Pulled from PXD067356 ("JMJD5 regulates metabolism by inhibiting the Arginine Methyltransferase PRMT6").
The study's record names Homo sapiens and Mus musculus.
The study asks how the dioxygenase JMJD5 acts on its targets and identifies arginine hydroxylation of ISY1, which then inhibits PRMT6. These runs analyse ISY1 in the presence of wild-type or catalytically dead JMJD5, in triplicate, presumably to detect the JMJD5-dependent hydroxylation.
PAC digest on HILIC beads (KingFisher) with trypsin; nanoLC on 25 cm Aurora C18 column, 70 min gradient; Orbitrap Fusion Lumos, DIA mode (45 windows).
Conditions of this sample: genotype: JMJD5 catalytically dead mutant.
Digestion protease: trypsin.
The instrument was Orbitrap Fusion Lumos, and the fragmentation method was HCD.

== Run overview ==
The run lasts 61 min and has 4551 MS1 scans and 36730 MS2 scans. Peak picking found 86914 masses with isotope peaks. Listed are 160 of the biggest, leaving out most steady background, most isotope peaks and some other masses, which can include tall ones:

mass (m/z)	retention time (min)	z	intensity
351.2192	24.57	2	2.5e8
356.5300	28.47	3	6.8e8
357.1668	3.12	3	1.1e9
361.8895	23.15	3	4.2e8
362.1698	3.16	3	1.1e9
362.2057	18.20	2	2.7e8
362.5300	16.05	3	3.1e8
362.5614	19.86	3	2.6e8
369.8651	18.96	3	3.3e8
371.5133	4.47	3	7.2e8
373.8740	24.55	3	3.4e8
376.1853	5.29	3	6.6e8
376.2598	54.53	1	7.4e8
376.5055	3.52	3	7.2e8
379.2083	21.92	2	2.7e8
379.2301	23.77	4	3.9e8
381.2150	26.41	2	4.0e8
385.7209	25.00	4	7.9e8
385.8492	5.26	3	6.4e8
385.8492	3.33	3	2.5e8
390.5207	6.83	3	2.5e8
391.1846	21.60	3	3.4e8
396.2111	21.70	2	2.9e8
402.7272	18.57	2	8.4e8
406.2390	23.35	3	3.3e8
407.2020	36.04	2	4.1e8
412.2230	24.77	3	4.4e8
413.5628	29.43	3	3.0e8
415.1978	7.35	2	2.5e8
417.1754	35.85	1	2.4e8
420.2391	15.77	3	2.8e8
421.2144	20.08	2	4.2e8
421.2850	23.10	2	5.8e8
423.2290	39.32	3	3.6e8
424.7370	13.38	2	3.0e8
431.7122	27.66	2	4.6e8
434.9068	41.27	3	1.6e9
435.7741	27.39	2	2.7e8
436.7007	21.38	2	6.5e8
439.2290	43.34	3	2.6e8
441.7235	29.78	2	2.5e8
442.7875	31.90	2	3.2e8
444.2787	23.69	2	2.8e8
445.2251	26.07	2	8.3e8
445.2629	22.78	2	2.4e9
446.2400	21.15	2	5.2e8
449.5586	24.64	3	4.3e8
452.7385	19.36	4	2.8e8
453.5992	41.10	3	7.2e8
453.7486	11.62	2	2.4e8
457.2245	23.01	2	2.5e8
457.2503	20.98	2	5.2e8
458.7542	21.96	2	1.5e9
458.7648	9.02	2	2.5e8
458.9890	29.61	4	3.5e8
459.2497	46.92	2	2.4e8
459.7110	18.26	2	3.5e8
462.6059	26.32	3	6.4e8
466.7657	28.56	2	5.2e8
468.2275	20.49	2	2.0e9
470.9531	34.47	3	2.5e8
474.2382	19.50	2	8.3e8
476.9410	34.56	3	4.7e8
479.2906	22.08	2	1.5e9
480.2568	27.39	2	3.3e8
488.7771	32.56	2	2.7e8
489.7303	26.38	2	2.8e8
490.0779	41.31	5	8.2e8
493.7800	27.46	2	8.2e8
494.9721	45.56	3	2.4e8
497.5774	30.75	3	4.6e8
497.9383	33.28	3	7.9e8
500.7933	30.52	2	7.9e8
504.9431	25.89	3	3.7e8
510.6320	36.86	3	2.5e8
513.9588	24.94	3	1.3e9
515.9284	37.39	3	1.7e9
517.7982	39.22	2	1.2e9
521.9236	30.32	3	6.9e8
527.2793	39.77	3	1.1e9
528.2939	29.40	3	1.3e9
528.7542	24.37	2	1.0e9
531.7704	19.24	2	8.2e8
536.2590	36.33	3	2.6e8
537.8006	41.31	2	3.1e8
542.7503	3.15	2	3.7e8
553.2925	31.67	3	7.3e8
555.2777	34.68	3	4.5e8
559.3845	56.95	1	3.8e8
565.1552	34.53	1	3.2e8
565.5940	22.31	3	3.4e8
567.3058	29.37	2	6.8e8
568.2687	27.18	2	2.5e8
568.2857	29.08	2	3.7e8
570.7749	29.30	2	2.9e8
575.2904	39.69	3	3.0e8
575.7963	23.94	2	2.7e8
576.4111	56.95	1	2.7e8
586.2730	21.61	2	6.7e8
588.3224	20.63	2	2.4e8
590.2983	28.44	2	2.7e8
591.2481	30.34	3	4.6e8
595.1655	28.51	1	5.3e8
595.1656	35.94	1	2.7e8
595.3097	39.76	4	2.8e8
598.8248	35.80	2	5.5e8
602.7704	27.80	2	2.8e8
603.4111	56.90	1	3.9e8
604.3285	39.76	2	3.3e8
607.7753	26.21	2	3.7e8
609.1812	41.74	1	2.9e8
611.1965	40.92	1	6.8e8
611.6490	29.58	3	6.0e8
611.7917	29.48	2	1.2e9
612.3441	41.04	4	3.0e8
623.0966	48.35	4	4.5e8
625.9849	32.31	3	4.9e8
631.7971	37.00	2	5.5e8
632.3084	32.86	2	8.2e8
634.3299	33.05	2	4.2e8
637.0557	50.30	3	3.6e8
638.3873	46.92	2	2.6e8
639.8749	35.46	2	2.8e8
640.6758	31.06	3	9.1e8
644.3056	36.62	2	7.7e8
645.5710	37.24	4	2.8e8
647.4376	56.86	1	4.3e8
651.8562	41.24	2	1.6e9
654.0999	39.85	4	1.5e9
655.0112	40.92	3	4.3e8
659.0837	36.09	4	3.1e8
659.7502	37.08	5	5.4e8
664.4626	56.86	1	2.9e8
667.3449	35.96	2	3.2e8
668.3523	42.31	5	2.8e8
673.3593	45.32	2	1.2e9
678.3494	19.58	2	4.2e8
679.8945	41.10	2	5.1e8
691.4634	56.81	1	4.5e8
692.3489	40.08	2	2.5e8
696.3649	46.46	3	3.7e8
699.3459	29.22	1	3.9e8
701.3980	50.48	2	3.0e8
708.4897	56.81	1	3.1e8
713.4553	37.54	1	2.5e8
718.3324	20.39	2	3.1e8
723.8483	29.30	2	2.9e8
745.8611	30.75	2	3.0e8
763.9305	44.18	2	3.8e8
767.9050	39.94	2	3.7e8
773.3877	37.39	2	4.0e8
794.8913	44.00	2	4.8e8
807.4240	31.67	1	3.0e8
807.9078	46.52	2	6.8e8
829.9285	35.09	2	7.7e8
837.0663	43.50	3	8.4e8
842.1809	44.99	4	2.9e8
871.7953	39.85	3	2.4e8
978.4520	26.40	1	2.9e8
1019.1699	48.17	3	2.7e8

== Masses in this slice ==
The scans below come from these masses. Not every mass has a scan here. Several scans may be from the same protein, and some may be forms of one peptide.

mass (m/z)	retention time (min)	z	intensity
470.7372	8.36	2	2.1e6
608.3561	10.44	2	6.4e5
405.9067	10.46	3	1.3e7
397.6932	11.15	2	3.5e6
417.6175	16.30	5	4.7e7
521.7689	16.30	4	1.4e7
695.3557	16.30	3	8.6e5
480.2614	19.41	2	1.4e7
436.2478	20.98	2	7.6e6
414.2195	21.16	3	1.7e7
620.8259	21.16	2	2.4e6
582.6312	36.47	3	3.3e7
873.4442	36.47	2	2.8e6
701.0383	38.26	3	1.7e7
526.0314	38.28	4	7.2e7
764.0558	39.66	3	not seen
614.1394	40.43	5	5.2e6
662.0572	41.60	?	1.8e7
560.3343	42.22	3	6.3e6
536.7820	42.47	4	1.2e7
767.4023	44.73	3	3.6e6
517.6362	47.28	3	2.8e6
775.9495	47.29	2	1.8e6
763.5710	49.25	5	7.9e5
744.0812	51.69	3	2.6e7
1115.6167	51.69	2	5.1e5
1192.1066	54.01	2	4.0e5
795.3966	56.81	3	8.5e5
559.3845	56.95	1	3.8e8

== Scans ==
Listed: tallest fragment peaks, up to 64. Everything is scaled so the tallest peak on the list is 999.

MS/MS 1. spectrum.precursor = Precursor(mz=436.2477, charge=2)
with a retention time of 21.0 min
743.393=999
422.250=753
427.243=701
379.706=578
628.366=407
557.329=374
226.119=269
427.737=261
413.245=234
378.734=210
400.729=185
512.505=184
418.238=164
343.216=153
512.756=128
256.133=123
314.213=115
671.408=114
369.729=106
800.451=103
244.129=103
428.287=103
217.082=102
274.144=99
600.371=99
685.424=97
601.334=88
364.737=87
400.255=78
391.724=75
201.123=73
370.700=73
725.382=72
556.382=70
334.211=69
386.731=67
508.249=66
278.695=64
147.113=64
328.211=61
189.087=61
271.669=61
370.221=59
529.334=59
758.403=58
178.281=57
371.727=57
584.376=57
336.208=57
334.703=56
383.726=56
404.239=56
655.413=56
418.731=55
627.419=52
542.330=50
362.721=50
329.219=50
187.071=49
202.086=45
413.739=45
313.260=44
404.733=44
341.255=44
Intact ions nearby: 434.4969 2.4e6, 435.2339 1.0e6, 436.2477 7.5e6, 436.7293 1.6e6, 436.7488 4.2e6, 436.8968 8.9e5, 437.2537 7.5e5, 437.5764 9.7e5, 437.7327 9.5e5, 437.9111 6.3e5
Best hit: ADKEALPK
Estimated confidence: uncertain, 55%
From: Protein HTATIP2 (Htatip2, Q9Z2G9, Mus musculus), if the peptide is right
Assignments:
  147.113 y1
  187.071 b2
  334.211 y6-H2O 2+
  334.703 y6-NH3 2+
  343.216 y6 2+
  391.724 y7-H2O 2+
  400.729 y7 2+
  427.243 p-H2O 2+
  427.737 p-NH3 2+
  428.287 y4
  557.329 y5
  685.424 y6
  725.382 b7
  800.451 y7

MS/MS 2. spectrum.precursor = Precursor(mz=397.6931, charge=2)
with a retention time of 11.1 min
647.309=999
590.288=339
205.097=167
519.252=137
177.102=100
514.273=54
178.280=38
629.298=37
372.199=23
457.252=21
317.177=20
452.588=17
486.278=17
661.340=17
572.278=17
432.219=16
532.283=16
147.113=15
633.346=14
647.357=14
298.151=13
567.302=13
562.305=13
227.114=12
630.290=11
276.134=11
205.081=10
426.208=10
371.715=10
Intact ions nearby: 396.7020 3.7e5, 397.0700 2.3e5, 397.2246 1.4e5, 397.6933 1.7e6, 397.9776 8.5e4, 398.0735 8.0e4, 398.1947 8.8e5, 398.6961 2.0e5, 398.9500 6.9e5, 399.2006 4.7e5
Best hit: FGASRAAD
Estimated confidence: secure, 99%
From: Casein kinase I isoform delta (CSNK1D, P48730)
Assignments:
  177.102 a2
  205.081 y2
  205.097 b2
  276.134 b3
  372.199 int GASR
  432.219 y4
  519.252 y5
  572.278 y6-H2O
  590.288 y6
  629.298 y7-H2O
  633.346 a7
  647.309 y7
  661.340 b7

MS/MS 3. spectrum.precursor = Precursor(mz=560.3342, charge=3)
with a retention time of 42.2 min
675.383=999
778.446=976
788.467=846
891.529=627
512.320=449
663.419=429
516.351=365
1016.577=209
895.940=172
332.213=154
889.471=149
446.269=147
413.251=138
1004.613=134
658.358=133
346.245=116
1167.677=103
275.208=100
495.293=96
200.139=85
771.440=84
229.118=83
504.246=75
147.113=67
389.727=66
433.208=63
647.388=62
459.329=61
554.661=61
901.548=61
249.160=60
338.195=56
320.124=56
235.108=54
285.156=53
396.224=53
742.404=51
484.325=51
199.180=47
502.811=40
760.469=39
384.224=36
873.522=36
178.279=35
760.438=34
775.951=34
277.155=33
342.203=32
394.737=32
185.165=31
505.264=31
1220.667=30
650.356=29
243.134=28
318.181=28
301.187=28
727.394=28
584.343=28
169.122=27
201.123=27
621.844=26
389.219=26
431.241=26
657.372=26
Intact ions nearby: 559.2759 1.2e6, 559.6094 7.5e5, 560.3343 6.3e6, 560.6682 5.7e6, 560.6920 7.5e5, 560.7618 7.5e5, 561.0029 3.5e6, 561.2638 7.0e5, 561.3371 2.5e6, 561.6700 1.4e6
Best hit: KGNLVYIIDFGLAKK
Estimated confidence: secure, 99%
From: Casein kinase I isoform delta (CSNK1D, P48730) (or a close relative)
Assignments:
  147.113 y1
  200.139 int AK
  201.123 int ID-CO
  229.118 int ID
  249.160 int YI-CO
  275.208 y2
  277.155 int YI
  285.156 int GNL
  318.181 int FGL
  320.124 int DFG
  332.213 y6 2+
  338.195 b6 2+
  342.203 int IID
  346.245 y3
  384.224 int GNLV
  389.219 int FGLA
  389.727 y7 2+
  394.737 b7 2+
  396.224 b4-NH3
  413.251 b4
  433.208 int IDFG
  446.269 y8 2+
  459.329 y4
  484.325 a5
  495.293 b5-NH3
  502.811 y9 2+
  505.264 int YIID
  512.320 b5
  516.351 y5
  554.661 p-NH3 3+
  584.343 y10 2+
  647.388 a6
  657.372 b6-H2O
  658.358 b6-NH3
  663.419 y6
  675.383 b6
  760.438 y7-H2O
  760.469 a7
  771.440 b7-NH3
  775.951 y14 2+
  778.446 y7
  788.467 b7
  873.522 y8-H2O
  891.529 y8
  901.548 b8
  1004.613 y9
  1016.577 b9
  1167.677 y10
  1220.667 b11

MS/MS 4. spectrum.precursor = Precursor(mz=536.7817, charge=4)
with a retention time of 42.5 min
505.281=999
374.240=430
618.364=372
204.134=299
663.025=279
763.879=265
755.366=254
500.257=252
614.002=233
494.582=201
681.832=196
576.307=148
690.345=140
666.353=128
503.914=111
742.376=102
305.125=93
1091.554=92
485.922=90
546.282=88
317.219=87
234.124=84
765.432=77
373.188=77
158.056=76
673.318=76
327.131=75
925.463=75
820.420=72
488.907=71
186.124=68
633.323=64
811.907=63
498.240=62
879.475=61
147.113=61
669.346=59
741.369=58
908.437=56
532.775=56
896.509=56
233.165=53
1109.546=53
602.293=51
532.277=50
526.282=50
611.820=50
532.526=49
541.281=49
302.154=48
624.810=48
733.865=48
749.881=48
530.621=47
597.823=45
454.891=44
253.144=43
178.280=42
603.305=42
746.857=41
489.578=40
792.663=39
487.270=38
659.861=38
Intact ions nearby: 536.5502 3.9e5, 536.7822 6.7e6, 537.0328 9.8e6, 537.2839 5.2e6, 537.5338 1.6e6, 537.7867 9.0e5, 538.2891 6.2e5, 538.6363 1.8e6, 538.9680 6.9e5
Best hit: (carb)-NFIHRDVKPDNFLMGLGK
Estimated confidence: probable, 85%
From: Casein kinase I isoform delta (CSNK1D, P48730) (or a close relative)
Assignments:
  147.113 y1
  158.056 b1
  186.124 y2-H2O
  204.134 y2
  253.144 y5 2+
  302.154 int LMG
  305.125 b2
  317.219 y3
  327.131 int PDN
  374.240 y4
  505.281 y5
  530.621 y14 3+
  532.277 p-H2O 4+
  532.526 p-NH3 4+
  532.775 p-NH3 4+ iso1
  546.282 y10 2+
  576.307 y15 3+
  614.002 y16 3+
  618.364 y6
  624.810 b10-NH3 2+
  633.323 b10 2+
  659.861 y12 2+
  663.025 y17 3+
  681.832 b11-NH3 2+
  690.345 b11 2+
  755.366 b12-NH3 2+
  763.879 b12 2+
  765.432 y7
  811.907 b13-NH3 2+
  820.420 b13 2+
  879.475 y8
  908.437 b7-NH3
  925.463 b7
  1091.554 y10

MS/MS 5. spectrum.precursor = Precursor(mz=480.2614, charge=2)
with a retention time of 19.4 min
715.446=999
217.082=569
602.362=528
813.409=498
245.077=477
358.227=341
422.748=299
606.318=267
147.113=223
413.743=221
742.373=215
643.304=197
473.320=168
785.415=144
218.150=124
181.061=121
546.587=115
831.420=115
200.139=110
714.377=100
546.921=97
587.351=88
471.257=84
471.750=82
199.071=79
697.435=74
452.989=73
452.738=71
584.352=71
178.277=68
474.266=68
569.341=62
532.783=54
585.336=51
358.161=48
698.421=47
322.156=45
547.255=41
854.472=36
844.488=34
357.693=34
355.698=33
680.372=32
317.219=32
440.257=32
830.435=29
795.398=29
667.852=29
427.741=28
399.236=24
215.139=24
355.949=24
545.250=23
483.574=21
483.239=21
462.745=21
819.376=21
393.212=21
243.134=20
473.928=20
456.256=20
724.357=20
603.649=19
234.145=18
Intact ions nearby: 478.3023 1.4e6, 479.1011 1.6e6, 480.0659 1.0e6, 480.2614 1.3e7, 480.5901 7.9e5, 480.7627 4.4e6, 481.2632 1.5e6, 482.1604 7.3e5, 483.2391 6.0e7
Best hit: DELERVAK
Estimated confidence: secure, 99%
From: Small ribosomal subunit protein uS7 (RPS5, P46782)
Assignments:
  147.113 y1
  200.139 y2-H2O
  215.139 int EL-CO
  217.082 a2
  218.150 y2
  243.134 int EL
  245.077 b2
  317.219 y3
  322.156 b5 2+
  358.161 b3
  358.227 y6 2+
  399.236 int LER
  413.743 y7-H2O 2+
  422.748 y7 2+
  456.256 int ERVA
  471.257 p-H2O 2+
  471.750 p-NH3 2+
  473.320 y4
  584.352 y5-H2O
  585.336 y5-NH3
  602.362 y5
  643.304 b5
  697.435 y6-H2O
  698.421 y6-NH3
  714.377 a6
  715.446 y6
  724.357 b6-H2O
  742.373 b6
  785.415 a7
  795.398 b7-H2O
  813.409 b7
  844.488 y7

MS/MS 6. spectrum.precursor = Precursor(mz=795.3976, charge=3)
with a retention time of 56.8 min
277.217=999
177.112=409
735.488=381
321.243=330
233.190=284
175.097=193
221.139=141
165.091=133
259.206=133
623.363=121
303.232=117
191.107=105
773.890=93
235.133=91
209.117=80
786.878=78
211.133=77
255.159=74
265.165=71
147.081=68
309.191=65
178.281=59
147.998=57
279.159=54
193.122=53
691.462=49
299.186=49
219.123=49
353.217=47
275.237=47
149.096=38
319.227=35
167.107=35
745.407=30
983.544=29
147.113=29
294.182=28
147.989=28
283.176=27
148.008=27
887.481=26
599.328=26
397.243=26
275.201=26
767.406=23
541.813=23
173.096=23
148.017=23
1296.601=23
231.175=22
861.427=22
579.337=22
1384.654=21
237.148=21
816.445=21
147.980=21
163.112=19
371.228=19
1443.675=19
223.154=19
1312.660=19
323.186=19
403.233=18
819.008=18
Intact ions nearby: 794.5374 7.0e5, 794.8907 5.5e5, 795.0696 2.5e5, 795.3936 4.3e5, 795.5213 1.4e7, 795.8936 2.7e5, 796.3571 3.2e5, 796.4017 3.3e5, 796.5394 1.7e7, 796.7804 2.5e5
Best hit: IGSGSFGDIYLGTDIAAGEEVAIK via the M+1 peak
Estimated confidence: uncertain, 55%
Other candidates: VGRNNHRFISQLMC(cam)DYVFK - outside chance, 5%
From: Casein kinase I isoform delta (CSNK1D, P48730), if the peptide is right
Assignments (top candidate):
  147.113 y1
  745.407 y7
  816.445 y8
  887.481 y9
  983.544 y10-NH3

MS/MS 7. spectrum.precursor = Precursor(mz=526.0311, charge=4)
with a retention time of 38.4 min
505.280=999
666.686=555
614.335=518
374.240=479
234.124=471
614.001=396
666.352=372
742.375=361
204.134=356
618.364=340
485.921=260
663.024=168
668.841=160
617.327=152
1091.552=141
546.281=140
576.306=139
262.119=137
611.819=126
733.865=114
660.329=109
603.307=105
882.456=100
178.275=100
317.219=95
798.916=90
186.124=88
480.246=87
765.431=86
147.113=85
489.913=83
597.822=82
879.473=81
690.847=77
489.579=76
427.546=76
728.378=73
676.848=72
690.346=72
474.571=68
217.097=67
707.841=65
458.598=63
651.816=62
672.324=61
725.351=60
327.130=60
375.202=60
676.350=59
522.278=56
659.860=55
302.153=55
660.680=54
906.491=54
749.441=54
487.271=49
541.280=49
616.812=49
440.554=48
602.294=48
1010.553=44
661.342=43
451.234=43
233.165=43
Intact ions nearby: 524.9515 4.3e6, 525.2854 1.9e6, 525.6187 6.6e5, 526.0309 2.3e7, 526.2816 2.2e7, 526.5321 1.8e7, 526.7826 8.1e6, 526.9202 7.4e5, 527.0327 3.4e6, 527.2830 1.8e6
Compared with scan 4, the neutral mass is about 43.00 Da lighter. Recurring here: that scan's y7, y8, y10, y10 2+, y12 2+, y15 3+, y16 3+ and y17 3+. Moved by the same mass, divided by the ion's charge: scan 4's b2 to 262.119, b7 to 882.456, b10 2+ to 611.819, b11 2+ to 668.841, b12 2+ to 742.375.
Best hit: NFIHRDVKPDNFLMGLGK
Estimated confidence: secure, 99%
From: Casein kinase I isoform delta (CSNK1D, P48730) (or a close relative)
Assignments:
  147.113 y1
  186.124 y2-H2O
  204.134 y2
  234.124 a2
  262.119 b2
  302.153 int LMG
  317.219 y3
  327.130 int PDN
  374.240 y4
  375.202 b3
  505.280 y5
  522.278 int IHRD
  546.281 y10 2+
  576.306 y15 3+
  603.307 b10-NH3 2+
  611.819 b10 2+
  614.001 y16 3+
  614.335 y16 3+ iso1
  618.364 y6
  659.860 y12 2+
  660.329 b11-NH3 2+
  663.024 y17 3+
  668.841 b11 2+
  733.865 b12-NH3 2+
  742.375 b12 2+
  765.431 y7
  798.916 b13 2+
  879.473 y8
  882.456 b7
  1010.553 b8
  1091.552 y10

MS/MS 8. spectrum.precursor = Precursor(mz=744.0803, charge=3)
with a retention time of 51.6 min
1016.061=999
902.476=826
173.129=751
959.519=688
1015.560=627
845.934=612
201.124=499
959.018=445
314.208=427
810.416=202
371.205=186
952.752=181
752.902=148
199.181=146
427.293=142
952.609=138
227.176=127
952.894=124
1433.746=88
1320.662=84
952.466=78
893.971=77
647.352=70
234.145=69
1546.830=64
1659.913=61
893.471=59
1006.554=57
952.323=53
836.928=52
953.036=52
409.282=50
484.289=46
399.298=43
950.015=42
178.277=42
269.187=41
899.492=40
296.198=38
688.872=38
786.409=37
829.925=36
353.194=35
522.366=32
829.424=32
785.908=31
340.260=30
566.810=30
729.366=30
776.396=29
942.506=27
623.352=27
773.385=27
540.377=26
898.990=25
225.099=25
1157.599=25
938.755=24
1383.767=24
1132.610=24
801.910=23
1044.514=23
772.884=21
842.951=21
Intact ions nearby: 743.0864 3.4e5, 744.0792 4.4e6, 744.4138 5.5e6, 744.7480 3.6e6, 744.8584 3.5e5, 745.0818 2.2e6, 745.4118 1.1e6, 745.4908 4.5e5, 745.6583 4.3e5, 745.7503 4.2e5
Best hit: TVLLLADQMISRIEYIHSK
Estimated confidence: secure, 99%
From: Casein kinase I isoform delta (CSNK1D, P48730) (or a close relative)
Assignments:
  173.129 a2
  199.181 int LL-CO
  201.124 b2
  225.099 int HS
  227.176 int LL
  234.145 y2
  296.198 b3-H2O
  314.208 b3
  340.260 int LLL
  353.194 y3-H2O
  371.205 y3
  399.298 a4
  409.282 b4-H2O
  427.293 b4
  484.289 y4
  522.366 b5-H2O
  540.377 b5
  566.810 y9 2+
  623.352 y10 2+
  647.352 y5
  688.872 y11 2+
  752.902 y12 2+
  776.396 y6
  801.910 y13-NH3 2+
  810.416 y13 2+
  836.928 y14-H2O 2+
  845.934 y14 2+
  893.471 y15-H2O 2+
  893.971 y15-NH3 2+
  902.476 y15 2+
  950.015 y16-H2O 2+
  959.018 y16 2+
  959.519 y16 2+ iso1
  1006.554 y17-H2O 2+
  1015.560 y17 2+
  1016.061 y17 2+ iso1
  1132.610 y9

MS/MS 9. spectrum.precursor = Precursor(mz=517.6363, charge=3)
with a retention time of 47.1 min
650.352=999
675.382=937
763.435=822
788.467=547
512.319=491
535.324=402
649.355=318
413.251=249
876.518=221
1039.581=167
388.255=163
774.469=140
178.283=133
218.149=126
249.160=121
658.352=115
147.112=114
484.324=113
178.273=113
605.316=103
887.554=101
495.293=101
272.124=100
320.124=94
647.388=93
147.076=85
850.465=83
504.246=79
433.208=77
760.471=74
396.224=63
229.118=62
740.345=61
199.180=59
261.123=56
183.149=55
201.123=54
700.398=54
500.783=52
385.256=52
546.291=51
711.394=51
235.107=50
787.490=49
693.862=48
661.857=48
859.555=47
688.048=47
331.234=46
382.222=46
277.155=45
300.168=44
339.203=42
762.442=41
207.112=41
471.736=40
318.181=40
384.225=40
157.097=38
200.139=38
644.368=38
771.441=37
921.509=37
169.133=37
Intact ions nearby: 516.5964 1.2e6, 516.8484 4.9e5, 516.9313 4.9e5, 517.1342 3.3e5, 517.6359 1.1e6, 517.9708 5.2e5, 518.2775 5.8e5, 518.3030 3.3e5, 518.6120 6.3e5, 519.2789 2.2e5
Compared with scan 3, this peptide measures about 128.09 Da lighter. Shared peaks include that scan's b4, b5, b6, b7 and y1. Shifted by that mass: scan 3's y3 to 218.149 (y2 here), y4 to 331.234 (y3 here), y5 to 388.255 (y4 here), y6 to 535.324 (y5 here), y7 to 650.352 (y6 here).
Best hit: KGNLVYIIDFGLAK
Estimated confidence: secure, 99%
From: Casein kinase I isoform delta (CSNK1D, P48730) (or a close relative)
Assignments:
  147.112 y1
  200.139 y2-H2O
  201.123 y2-NH3
  218.149 y2
  229.118 int ID
  249.160 int YI-CO
  277.155 int YI
  300.168 b3
  318.181 int FGL
  320.124 int DFG
  331.234 y3
  382.222 y7 2+
  384.225 int GNLV
  385.256 a4
  388.255 y4
  396.224 b4-NH3
  413.251 b4
  433.208 int IDFG
  484.324 a5
  495.293 b5-NH3
  512.319 b5
  535.324 y5
  647.388 a6
  650.352 y6
  658.352 b6-NH3
  675.382 b6
  760.471 a7
  763.435 y7
  771.441 b7-NH3
  788.467 b7
  876.518 y8
  1039.581 y9

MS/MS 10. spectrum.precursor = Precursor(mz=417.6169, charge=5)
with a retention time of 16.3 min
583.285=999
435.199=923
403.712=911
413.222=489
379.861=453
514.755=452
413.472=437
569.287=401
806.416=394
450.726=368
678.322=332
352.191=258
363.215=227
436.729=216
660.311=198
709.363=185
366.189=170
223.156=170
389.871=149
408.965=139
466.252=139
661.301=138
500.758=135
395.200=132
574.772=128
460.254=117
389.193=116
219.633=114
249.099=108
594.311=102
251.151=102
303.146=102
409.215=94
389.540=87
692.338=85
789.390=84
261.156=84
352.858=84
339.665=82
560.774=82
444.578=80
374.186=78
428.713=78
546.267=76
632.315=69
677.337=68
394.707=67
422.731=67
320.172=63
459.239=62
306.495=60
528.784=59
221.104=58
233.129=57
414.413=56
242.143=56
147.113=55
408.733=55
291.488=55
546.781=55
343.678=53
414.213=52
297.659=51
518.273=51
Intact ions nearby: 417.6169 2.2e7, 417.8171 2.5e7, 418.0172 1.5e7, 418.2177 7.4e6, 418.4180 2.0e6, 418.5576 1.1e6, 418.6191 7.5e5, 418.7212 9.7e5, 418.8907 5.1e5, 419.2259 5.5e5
Best hit: YRDARTHQHIPYRENK
Estimated confidence: secure, 99%
From: Casein kinase I isoform delta (CSNK1D, P48730) (or a close relative)
Assignments:
  147.113 y1
  223.156 int HI-CO
  251.151 int HI
  261.156 y2
  303.146 b2-NH3
  320.172 b2
  352.858 y8 3+
  389.193 b9 3+
  394.707 y6-H2O 2+
  395.200 y6-NH3 2+
  403.712 y6 2+
  414.213 p-NH3 5+
  414.413 p-NH3 5+ iso1
  435.199 b3
  450.726 b7 2+
  459.239 b11 3+
  460.254 y7 2+
  466.252 int ARTH
  514.755 b8 2+
  528.784 y8 2+
  546.267 int PYRE
  574.772 b9-NH3 2+
  583.285 b9 2+
  660.311 int PYREN
  692.338 y5-NH3
  709.363 y5
  789.390 y6-NH3
  806.416 y6

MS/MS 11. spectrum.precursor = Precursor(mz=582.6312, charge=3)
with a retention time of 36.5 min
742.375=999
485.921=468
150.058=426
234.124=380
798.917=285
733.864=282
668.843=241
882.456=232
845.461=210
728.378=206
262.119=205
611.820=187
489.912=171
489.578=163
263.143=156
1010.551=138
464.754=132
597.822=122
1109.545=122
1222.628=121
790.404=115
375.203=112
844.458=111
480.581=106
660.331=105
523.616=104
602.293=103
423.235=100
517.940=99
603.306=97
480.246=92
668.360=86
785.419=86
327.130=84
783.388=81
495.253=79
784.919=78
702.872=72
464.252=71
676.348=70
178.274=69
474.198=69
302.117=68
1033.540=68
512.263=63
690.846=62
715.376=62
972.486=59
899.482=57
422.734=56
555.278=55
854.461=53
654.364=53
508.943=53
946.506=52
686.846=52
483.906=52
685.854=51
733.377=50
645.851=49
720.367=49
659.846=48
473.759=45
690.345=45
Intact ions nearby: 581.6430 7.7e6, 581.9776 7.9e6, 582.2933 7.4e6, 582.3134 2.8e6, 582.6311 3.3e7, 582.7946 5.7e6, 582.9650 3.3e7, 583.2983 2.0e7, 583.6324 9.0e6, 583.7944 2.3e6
Against scan 7, the neutral mass is about 355.22 Da lighter. Shared peaks include that scan's b2, b3, b7, b8, b10 2+, b11 2+, b12 2+ and b13 2+. Moved by the same mass: that scan's y5 to 150.058 (y1 here), y6 to 263.143 (y2 here).
Best hit: NFIHRDVKPDNFLM
Estimated confidence: secure, 99%
From: Casein kinase I isoform delta (CSNK1D, P48730) (or a close relative)
Assignments:
  150.058 y1
  234.124 a2
  262.119 b2
  263.143 y2
  327.130 int PDN
  375.203 b3
  474.198 int PDNF
  512.263 b4
  603.306 b10-NH3 2+
  611.820 b10 2+
  660.331 b11-NH3 2+
  668.360 b5
  668.843 b11 2+
  733.377 b12-H2O 2+
  733.864 b12-NH3 2+
  742.375 b12 2+
  783.388 b6
  790.404 b13-NH3 2+
  798.917 b13 2+
  854.461 a7
  882.456 b7
  1010.551 b8
  1222.628 b10

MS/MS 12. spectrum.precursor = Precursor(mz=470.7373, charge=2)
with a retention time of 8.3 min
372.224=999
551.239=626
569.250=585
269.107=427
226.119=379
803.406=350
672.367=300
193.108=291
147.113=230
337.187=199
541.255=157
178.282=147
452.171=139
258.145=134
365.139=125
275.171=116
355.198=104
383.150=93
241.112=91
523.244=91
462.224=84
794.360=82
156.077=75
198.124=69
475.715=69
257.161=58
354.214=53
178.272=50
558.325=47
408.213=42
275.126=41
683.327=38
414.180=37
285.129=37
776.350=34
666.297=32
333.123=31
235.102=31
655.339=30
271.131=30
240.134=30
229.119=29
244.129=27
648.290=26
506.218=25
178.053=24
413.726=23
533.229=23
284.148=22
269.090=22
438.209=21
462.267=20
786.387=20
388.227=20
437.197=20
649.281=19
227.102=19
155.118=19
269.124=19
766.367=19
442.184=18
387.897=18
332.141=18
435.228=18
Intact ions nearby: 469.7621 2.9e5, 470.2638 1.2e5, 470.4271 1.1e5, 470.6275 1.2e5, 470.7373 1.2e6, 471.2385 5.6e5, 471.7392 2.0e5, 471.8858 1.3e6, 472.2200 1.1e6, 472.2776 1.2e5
Best hit: HMNSVPQK
Estimated confidence: secure, 99%
From: Nuclear pore complex protein Nup107 (NUP107, P57740)
Assignments:
  147.113 y1
  198.124 int PQ-CO
  226.119 int PQ
  241.112 a2
  257.161 y2-H2O
  258.145 y2-NH3
  269.107 b2
  275.171 y2
  285.129 b5 2+
  333.123 int MNS
  354.214 y3-H2O
  355.198 y3-NH3
  365.139 b3-H2O
  372.224 y3
  383.150 b3
  452.171 b4-H2O
  462.224 p-NH3 2+
  541.255 a5
  551.239 b5-H2O
  558.325 y5
  569.250 b5
  648.290 b6-H2O
  649.281 b6-NH3
  655.339 y6-NH3
  666.297 b6
  672.367 y6
  766.367 a7
  776.350 b7-H2O
  786.387 y7-NH3
  794.360 b7
  803.406 y7

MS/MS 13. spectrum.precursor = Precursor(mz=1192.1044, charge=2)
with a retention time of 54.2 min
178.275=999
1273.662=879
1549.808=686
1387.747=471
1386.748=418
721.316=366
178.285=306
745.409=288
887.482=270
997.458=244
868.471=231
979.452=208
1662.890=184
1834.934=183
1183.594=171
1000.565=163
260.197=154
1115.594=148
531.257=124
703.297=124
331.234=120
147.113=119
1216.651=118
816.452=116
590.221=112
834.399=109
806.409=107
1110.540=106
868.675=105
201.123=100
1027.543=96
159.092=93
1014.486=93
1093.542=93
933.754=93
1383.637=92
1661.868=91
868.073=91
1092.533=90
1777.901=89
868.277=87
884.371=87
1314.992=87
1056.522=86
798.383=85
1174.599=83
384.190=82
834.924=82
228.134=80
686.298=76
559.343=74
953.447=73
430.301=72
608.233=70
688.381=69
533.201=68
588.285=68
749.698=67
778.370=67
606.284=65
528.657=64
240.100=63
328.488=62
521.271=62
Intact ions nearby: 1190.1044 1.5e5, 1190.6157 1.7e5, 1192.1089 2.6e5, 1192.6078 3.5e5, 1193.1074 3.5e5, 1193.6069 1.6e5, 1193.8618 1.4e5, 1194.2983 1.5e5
Best hit: IGSGSFGDIYLGTDIAAGEEVAIK
Estimated confidence: secure, 99%
From: Casein kinase I isoform delta (CSNK1D, P48730)
Assignments:
  147.113 y1
  260.197 y2
  331.234 y3
  384.190 b5-H2O
  430.301 y4
  531.257 b6-H2O
  559.343 y5
  588.285 b7-H2O
  606.284 b7
  688.381 y6
  703.297 b8-H2O
  721.316 b8
  745.409 y7
  816.452 y8
  834.399 b9
  887.482 y9
  979.452 b10-H2O
  997.458 b10
  1000.565 y10
  1092.533 b11-H2O
  1093.542 b11-H2O iso1
  1110.540 b11
  1115.594 y11
  1183.594 p-NH3 2+
  1216.651 y12
  1273.662 y13
  1383.637 b14
  1386.748 y14
  1387.747 y14 iso1
  1549.808 y15
  1662.890 y16
  1777.901 y17
  1834.934 y18

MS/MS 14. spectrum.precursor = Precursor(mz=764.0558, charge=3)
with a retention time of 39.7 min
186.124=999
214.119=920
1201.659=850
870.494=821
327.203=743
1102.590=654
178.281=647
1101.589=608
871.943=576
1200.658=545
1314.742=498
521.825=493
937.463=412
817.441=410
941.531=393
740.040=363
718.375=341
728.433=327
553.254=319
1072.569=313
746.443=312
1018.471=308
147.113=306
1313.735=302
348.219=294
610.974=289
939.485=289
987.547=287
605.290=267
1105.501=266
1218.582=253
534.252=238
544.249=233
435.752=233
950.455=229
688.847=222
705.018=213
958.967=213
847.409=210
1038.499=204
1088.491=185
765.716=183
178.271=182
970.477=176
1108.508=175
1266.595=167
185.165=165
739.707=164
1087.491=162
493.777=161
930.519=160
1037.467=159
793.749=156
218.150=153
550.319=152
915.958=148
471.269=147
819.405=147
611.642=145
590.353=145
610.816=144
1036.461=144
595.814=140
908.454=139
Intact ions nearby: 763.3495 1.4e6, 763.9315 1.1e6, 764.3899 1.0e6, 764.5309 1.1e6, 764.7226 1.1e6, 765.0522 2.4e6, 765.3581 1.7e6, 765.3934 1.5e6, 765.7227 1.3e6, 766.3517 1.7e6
Best hit: no peptide assigned

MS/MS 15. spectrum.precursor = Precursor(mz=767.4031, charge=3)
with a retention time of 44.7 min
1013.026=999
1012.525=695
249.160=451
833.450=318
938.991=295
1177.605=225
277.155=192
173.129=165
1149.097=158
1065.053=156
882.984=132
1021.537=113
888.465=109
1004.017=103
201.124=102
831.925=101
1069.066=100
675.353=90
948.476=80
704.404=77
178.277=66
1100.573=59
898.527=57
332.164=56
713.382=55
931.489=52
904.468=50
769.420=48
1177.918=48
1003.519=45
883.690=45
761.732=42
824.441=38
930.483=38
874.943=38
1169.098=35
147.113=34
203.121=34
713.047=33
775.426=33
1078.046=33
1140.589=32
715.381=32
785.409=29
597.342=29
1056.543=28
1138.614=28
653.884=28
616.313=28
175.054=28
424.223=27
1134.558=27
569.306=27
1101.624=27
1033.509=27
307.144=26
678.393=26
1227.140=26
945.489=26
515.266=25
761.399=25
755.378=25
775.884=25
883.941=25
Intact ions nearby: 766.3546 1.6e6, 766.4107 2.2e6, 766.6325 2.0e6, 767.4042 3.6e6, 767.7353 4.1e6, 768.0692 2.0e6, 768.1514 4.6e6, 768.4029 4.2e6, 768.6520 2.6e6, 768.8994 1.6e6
Best hit: YLFTLIRAGMTEEAQRLC(cam)K
Estimated confidence: secure, 99%
From: Nuclear pore complex protein Nup107 (NUP107, P57740)
Assignments:
  147.113 y1
  249.160 a2
  277.155 b2
  307.144 y2
  424.223 b3
  675.353 y17 3+
  713.047 y18 3+
  713.382 y18 3+ iso1
  761.399 p-H2O 3+
  761.732 p-NH3 3+
  775.426 y6
  831.925 y14 2+
  888.465 y15 2+
  904.468 y7
  930.483 y16-NH3 2+
  938.991 y16 2+
  1003.519 y17-H2O 2+
  1004.017 y17-NH3 2+
  1012.525 y17 2+
  1013.026 y17 2+ iso1
  1033.509 y8
  1069.066 y18 2+
  1134.558 y9

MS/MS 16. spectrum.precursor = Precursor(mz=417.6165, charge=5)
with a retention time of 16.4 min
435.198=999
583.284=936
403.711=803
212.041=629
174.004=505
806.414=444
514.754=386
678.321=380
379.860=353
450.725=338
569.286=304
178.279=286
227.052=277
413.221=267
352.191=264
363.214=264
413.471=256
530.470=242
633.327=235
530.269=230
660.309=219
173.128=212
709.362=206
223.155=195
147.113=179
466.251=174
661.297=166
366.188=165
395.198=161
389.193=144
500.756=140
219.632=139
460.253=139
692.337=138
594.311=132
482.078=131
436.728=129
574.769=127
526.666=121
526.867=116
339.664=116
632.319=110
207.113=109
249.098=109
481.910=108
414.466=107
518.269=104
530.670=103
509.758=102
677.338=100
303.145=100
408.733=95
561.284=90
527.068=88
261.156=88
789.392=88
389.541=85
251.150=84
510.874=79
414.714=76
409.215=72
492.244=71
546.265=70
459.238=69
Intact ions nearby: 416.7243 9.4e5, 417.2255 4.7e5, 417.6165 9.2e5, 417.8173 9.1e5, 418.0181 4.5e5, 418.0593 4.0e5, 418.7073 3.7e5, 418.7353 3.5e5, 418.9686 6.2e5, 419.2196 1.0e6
The same precursor as scan 10 and at about the same time. Recurring here: that scan's b9 3+, b11 3+, y1, y2, y5, y6, y6 2+ and y7 2+.
Best hit: YRDARTHQHIPYRENK
Estimated confidence: secure, 99%
From: Casein kinase I isoform delta (CSNK1D, P48730) (or a close relative)
Assignments:
  147.113 y1
  261.156 y2
  303.145 b2-NH3
  389.193 b9 3+
  395.198 y6-NH3 2+
  403.711 y6 2+
  435.198 b3
  450.725 b7 2+
  459.238 b11 3+
  460.253 y7 2+
  466.251 int ARTH
  514.754 b8 2+
  546.265 int PYRE
  574.769 b9-NH3 2+
  583.284 b9 2+
  660.309 int PYREN
  692.337 y5-NH3
  709.362 y5
  789.392 y6-NH3
  806.414 y6

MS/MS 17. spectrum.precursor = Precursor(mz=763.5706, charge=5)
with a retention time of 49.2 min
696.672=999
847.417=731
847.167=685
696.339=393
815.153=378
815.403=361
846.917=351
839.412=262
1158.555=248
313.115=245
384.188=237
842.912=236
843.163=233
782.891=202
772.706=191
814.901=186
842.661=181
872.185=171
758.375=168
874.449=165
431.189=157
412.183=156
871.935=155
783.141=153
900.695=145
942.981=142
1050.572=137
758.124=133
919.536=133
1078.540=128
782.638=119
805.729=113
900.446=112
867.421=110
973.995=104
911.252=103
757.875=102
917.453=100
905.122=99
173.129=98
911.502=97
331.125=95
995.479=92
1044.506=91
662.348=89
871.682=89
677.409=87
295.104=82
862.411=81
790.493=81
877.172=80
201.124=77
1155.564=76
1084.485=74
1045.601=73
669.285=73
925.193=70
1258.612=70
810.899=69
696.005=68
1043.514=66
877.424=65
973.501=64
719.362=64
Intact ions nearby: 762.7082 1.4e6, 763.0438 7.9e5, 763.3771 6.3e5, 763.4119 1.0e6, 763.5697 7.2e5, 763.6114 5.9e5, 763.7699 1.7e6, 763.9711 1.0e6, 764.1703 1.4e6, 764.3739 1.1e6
Best hit: ESNVQEVRC(cam)PVTVC(cam)GDVHGQFHDLMELFRIGGK
Estimated confidence: probable, 90%
From: Serine/threonine-protein phosphatase 2A catalytic subunit alpha isoform (PPP2CA, P67775) (or a close relative)
Assignments:
  313.115 b3-H2O
  331.125 b3
  412.183 b4-H2O
  669.285 b6-H2O
  677.409 y6
  719.362 y19 3+
  772.706 y20 3+
  790.493 y7
  805.729 y21 3+
  839.412 y22 3+
  874.449 y15 2+
  919.536 y8
  942.981 y16 2+
  1050.572 y9
  1078.540 y19 2+
  1084.485 b9-H2O
  1158.555 y20 2+
  1258.612 y22 2+

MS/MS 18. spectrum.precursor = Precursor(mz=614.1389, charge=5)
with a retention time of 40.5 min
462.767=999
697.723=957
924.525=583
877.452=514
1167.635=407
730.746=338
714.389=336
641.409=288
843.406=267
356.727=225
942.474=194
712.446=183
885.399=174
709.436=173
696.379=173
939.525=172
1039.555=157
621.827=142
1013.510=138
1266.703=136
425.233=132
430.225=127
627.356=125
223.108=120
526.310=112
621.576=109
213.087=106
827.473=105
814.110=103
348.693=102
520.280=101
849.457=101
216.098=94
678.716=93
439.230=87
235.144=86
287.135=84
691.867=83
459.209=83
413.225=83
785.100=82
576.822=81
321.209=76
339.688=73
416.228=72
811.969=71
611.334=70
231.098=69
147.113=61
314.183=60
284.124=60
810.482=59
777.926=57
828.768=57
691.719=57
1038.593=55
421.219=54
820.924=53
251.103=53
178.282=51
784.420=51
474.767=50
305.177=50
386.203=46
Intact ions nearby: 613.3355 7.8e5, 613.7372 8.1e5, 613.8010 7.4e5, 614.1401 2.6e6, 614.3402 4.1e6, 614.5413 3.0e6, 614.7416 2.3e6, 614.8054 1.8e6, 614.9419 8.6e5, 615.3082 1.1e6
Best hit: QRQLTSYVGSVRPLVTELDPDAPIRQK
Estimated confidence: secure, 98%
From: Nuclear pore complex protein Nup107 (NUP107, P57740)
Assignments:
  147.113 y1
  213.087 int DP
  223.108 int SY-CO
  231.098 int TE
  251.103 int SY
  284.124 int PDA
  305.177 b5-H2O 2+
  314.183 b5 2+
  321.209 y5 2+
  348.693 b6-H2O 2+
  356.727 y6 2+
  413.225 b3
  430.225 b7-H2O 2+
  439.230 b7 2+
  459.209 int TELD
  462.767 y8 2+
  520.280 y9 2+
  526.310 b4
  576.822 y10 2+
  627.356 b5
  641.409 y5
  678.716 y18 3+
  691.867 y12 2+
  696.379 b6-H2O
  697.723 y19 3+
  712.446 y6
  714.389 b6
  730.746 y20 3+
  785.100 y21 3+
  814.110 y22 3+
  827.473 y7
  849.457 a7
  877.452 b7
  924.525 y8
  1039.555 y9
Likely also present: SGAAVC(cam)EFFLK (2+), giving b3 216.098, b4 287.135, b5 386.203, y6 843.406, y7 942.474, y8 1013.510

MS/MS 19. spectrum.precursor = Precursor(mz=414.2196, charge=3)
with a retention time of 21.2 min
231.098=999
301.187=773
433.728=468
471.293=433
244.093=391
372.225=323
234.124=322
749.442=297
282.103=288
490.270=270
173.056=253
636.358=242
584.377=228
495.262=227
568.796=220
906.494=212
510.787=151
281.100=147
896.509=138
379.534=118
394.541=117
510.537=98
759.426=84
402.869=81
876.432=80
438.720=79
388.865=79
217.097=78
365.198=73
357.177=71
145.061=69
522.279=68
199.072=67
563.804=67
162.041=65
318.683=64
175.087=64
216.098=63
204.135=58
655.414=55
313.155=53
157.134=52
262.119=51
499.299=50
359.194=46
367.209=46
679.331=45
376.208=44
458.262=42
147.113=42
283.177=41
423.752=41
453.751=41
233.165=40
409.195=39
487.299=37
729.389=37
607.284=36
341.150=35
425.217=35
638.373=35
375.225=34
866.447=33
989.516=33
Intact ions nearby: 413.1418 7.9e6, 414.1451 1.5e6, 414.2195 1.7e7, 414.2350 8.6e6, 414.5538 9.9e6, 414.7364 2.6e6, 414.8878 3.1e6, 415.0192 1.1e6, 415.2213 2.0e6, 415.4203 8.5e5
Compared with scan 7, this peptide measures about 860.46 Da lighter. Shared peaks include scan 7's b2. Shifted by that mass, divided by the ion's charge: that scan's y10 to 231.098 (y2 here), y17 3+ to 376.208 (y9 3+ here).
Best hit: NFIHRDVKPD
Estimated confidence: secure, 99%
From: Casein kinase I isoform delta (CSNK1D, P48730) (or a close relative)
Assignments:
  231.098 y2
  234.124 a2
  262.119 b2
  359.194 y3
  365.198 y6 2+
  376.208 y9 3+
  409.195 int HRD
  425.217 y7-NH3 2+
  433.728 y7 2+
  458.262 y4
  490.270 y8 2+
  499.299 int RDVK
  522.279 int IHRD
  563.804 y9 2+
  729.389 y6
  866.447 y7

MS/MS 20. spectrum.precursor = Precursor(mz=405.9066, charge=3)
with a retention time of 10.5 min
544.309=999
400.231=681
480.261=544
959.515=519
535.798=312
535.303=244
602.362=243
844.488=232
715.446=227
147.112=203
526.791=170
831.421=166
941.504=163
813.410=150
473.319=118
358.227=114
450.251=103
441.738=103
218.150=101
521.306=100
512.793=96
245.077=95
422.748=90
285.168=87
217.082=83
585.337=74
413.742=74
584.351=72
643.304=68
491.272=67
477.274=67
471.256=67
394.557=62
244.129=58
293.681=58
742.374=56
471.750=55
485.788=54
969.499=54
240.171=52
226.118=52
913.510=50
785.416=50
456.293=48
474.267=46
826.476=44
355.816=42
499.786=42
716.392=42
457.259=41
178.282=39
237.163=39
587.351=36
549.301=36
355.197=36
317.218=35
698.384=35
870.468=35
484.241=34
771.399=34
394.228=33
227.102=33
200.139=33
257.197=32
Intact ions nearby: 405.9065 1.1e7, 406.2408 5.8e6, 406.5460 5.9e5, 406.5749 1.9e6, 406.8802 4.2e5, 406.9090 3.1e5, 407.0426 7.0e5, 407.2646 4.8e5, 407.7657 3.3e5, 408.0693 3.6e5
Compared with scan 5, the neutral mass is about 256.19 Da heavier. The peaks in common include that scan's y2, y3, y4, y5, y6, y6 2+, y7 and y7 2+. Shifted by that mass, divided by the ion's charge: that scan's b5 2+ to 450.251 (b7 2+ here).
Best hit: KKDELERVAK
Estimated confidence: secure, 99%
From: Small ribosomal subunit protein uS7 (RPS5, P46782)
Assignments:
  147.112 y1
  200.139 y2-H2O
  217.082 int DE-CO
  218.150 y2
  237.163 y4 2+
  240.171 b2-NH3
  244.129 int KD
  245.077 int DE
  257.197 b2
  317.218 y3
  355.197 b3-NH3
  358.227 y6 2+
  400.231 p-NH3 3+
  413.742 y7-H2O 2+
  422.748 y7 2+
  441.738 b7-NH3 2+
  450.251 b7 2+
  456.293 y4-NH3
  471.256 y8-H2O 2+
  471.750 y8-NH3 2+
  473.319 y4
  480.261 y8 2+
  484.241 b4-NH3
  491.272 b8-NH3 2+
  499.786 b8 2+
  526.791 b9-NH3 2+
  535.303 b9 2+
  535.798 y9-NH3 2+
  544.309 y9 2+
  584.351 y5-H2O
  585.337 y5-NH3
  602.362 y5
  715.446 y6
  826.476 y7-H2O
  844.488 y7
  941.504 y8-H2O
  959.515 y8

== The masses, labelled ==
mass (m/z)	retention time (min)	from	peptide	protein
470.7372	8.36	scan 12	HMNSVPQK	NUP107
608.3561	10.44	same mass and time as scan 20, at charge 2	KKDELERVAK	RPS5
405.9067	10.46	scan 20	KKDELERVAK	RPS5
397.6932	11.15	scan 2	FGASRAAD	CSNK1D
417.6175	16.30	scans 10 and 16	YRDARTHQHIPYRENK	CSNK1D (or a close relative)
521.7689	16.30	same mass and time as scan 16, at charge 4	YRDARTHQHIPYRENK	CSNK1D (or a close relative)
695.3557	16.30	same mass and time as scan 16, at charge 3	YRDARTHQHIPYRENK	CSNK1D (or a close relative)
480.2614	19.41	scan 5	DELERVAK	RPS5
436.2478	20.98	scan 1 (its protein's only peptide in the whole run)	ADKEALPK (uncertain)	Htatip2, if the peptide is right (rests on one peptide)
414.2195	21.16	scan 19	NFIHRDVKPD	CSNK1D (or a close relative)
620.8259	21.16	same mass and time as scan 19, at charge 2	NFIHRDVKPD	CSNK1D (or a close relative)
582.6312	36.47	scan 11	NFIHRDVKPDNFLM	CSNK1D (or a close relative)
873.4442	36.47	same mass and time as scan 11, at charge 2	NFIHRDVKPDNFLM	CSNK1D (or a close relative)
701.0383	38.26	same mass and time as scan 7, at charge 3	NFIHRDVKPDNFLMGLGK	CSNK1D (or a close relative)
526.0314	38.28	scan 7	NFIHRDVKPDNFLMGLGK	CSNK1D (or a close relative)
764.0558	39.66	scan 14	unknown	-
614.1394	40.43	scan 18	QRQLTSYVGSVRPLVTELDPDAPIRQK	NUP107
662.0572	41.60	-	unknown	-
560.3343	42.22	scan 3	KGNLVYIIDFGLAKK	CSNK1D (or a close relative)
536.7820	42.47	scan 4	(carb)-NFIHRDVKPDNFLMGLGK	CSNK1D (or a close relative)
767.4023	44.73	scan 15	YLFTLIRAGMTEEAQRLC(cam)K	NUP107
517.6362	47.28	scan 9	KGNLVYIIDFGLAK	CSNK1D (or a close relative)
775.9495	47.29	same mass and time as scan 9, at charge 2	KGNLVYIIDFGLAK	CSNK1D (or a close relative)
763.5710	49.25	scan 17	ESNVQEVRC(cam)PVTVC(cam)GDVHGQFHDLMELFRIGGK	PPP2CA (or a close relative)
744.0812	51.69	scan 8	TVLLLADQMISRIEYIHSK	CSNK1D (or a close relative)
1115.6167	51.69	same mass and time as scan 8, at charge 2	TVLLLADQMISRIEYIHSK	CSNK1D (or a close relative)
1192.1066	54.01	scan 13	IGSGSFGDIYLGTDIAAGEEVAIK	CSNK1D
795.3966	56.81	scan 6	IGSGSFGDIYLGTDIAAGEEVAIK via the M+1 peak (uncertain)	CSNK1D, if the peptide is right
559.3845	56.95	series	probably an ethoxylated polymer, in a series with steps of C2H4O	-

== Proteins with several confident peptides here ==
- Scans 2, 3, 4, 7, 8, 9, 10, 11, 13, 16 and 19: 9 peptides of Casein kinase I isoform delta (CSNK1D, P48730). These scans cover residues 15-38, 104-171 and 295-302 of its 415 residues. 7 of the peptides could also come from a close relative. Scan 6 may belong here too.
- Scans 5 and 20: 2 peptides of Small ribosomal subunit protein uS7 (RPS5, P46782). These scans cover residues 192-201 of its 204 residues.
- Scans 12, 15 and 18: 3 peptides of Nuclear pore complex protein Nup107 (NUP107, P57740). These scans cover residues 306-332, 349-367 and 766-773 of its 925 residues.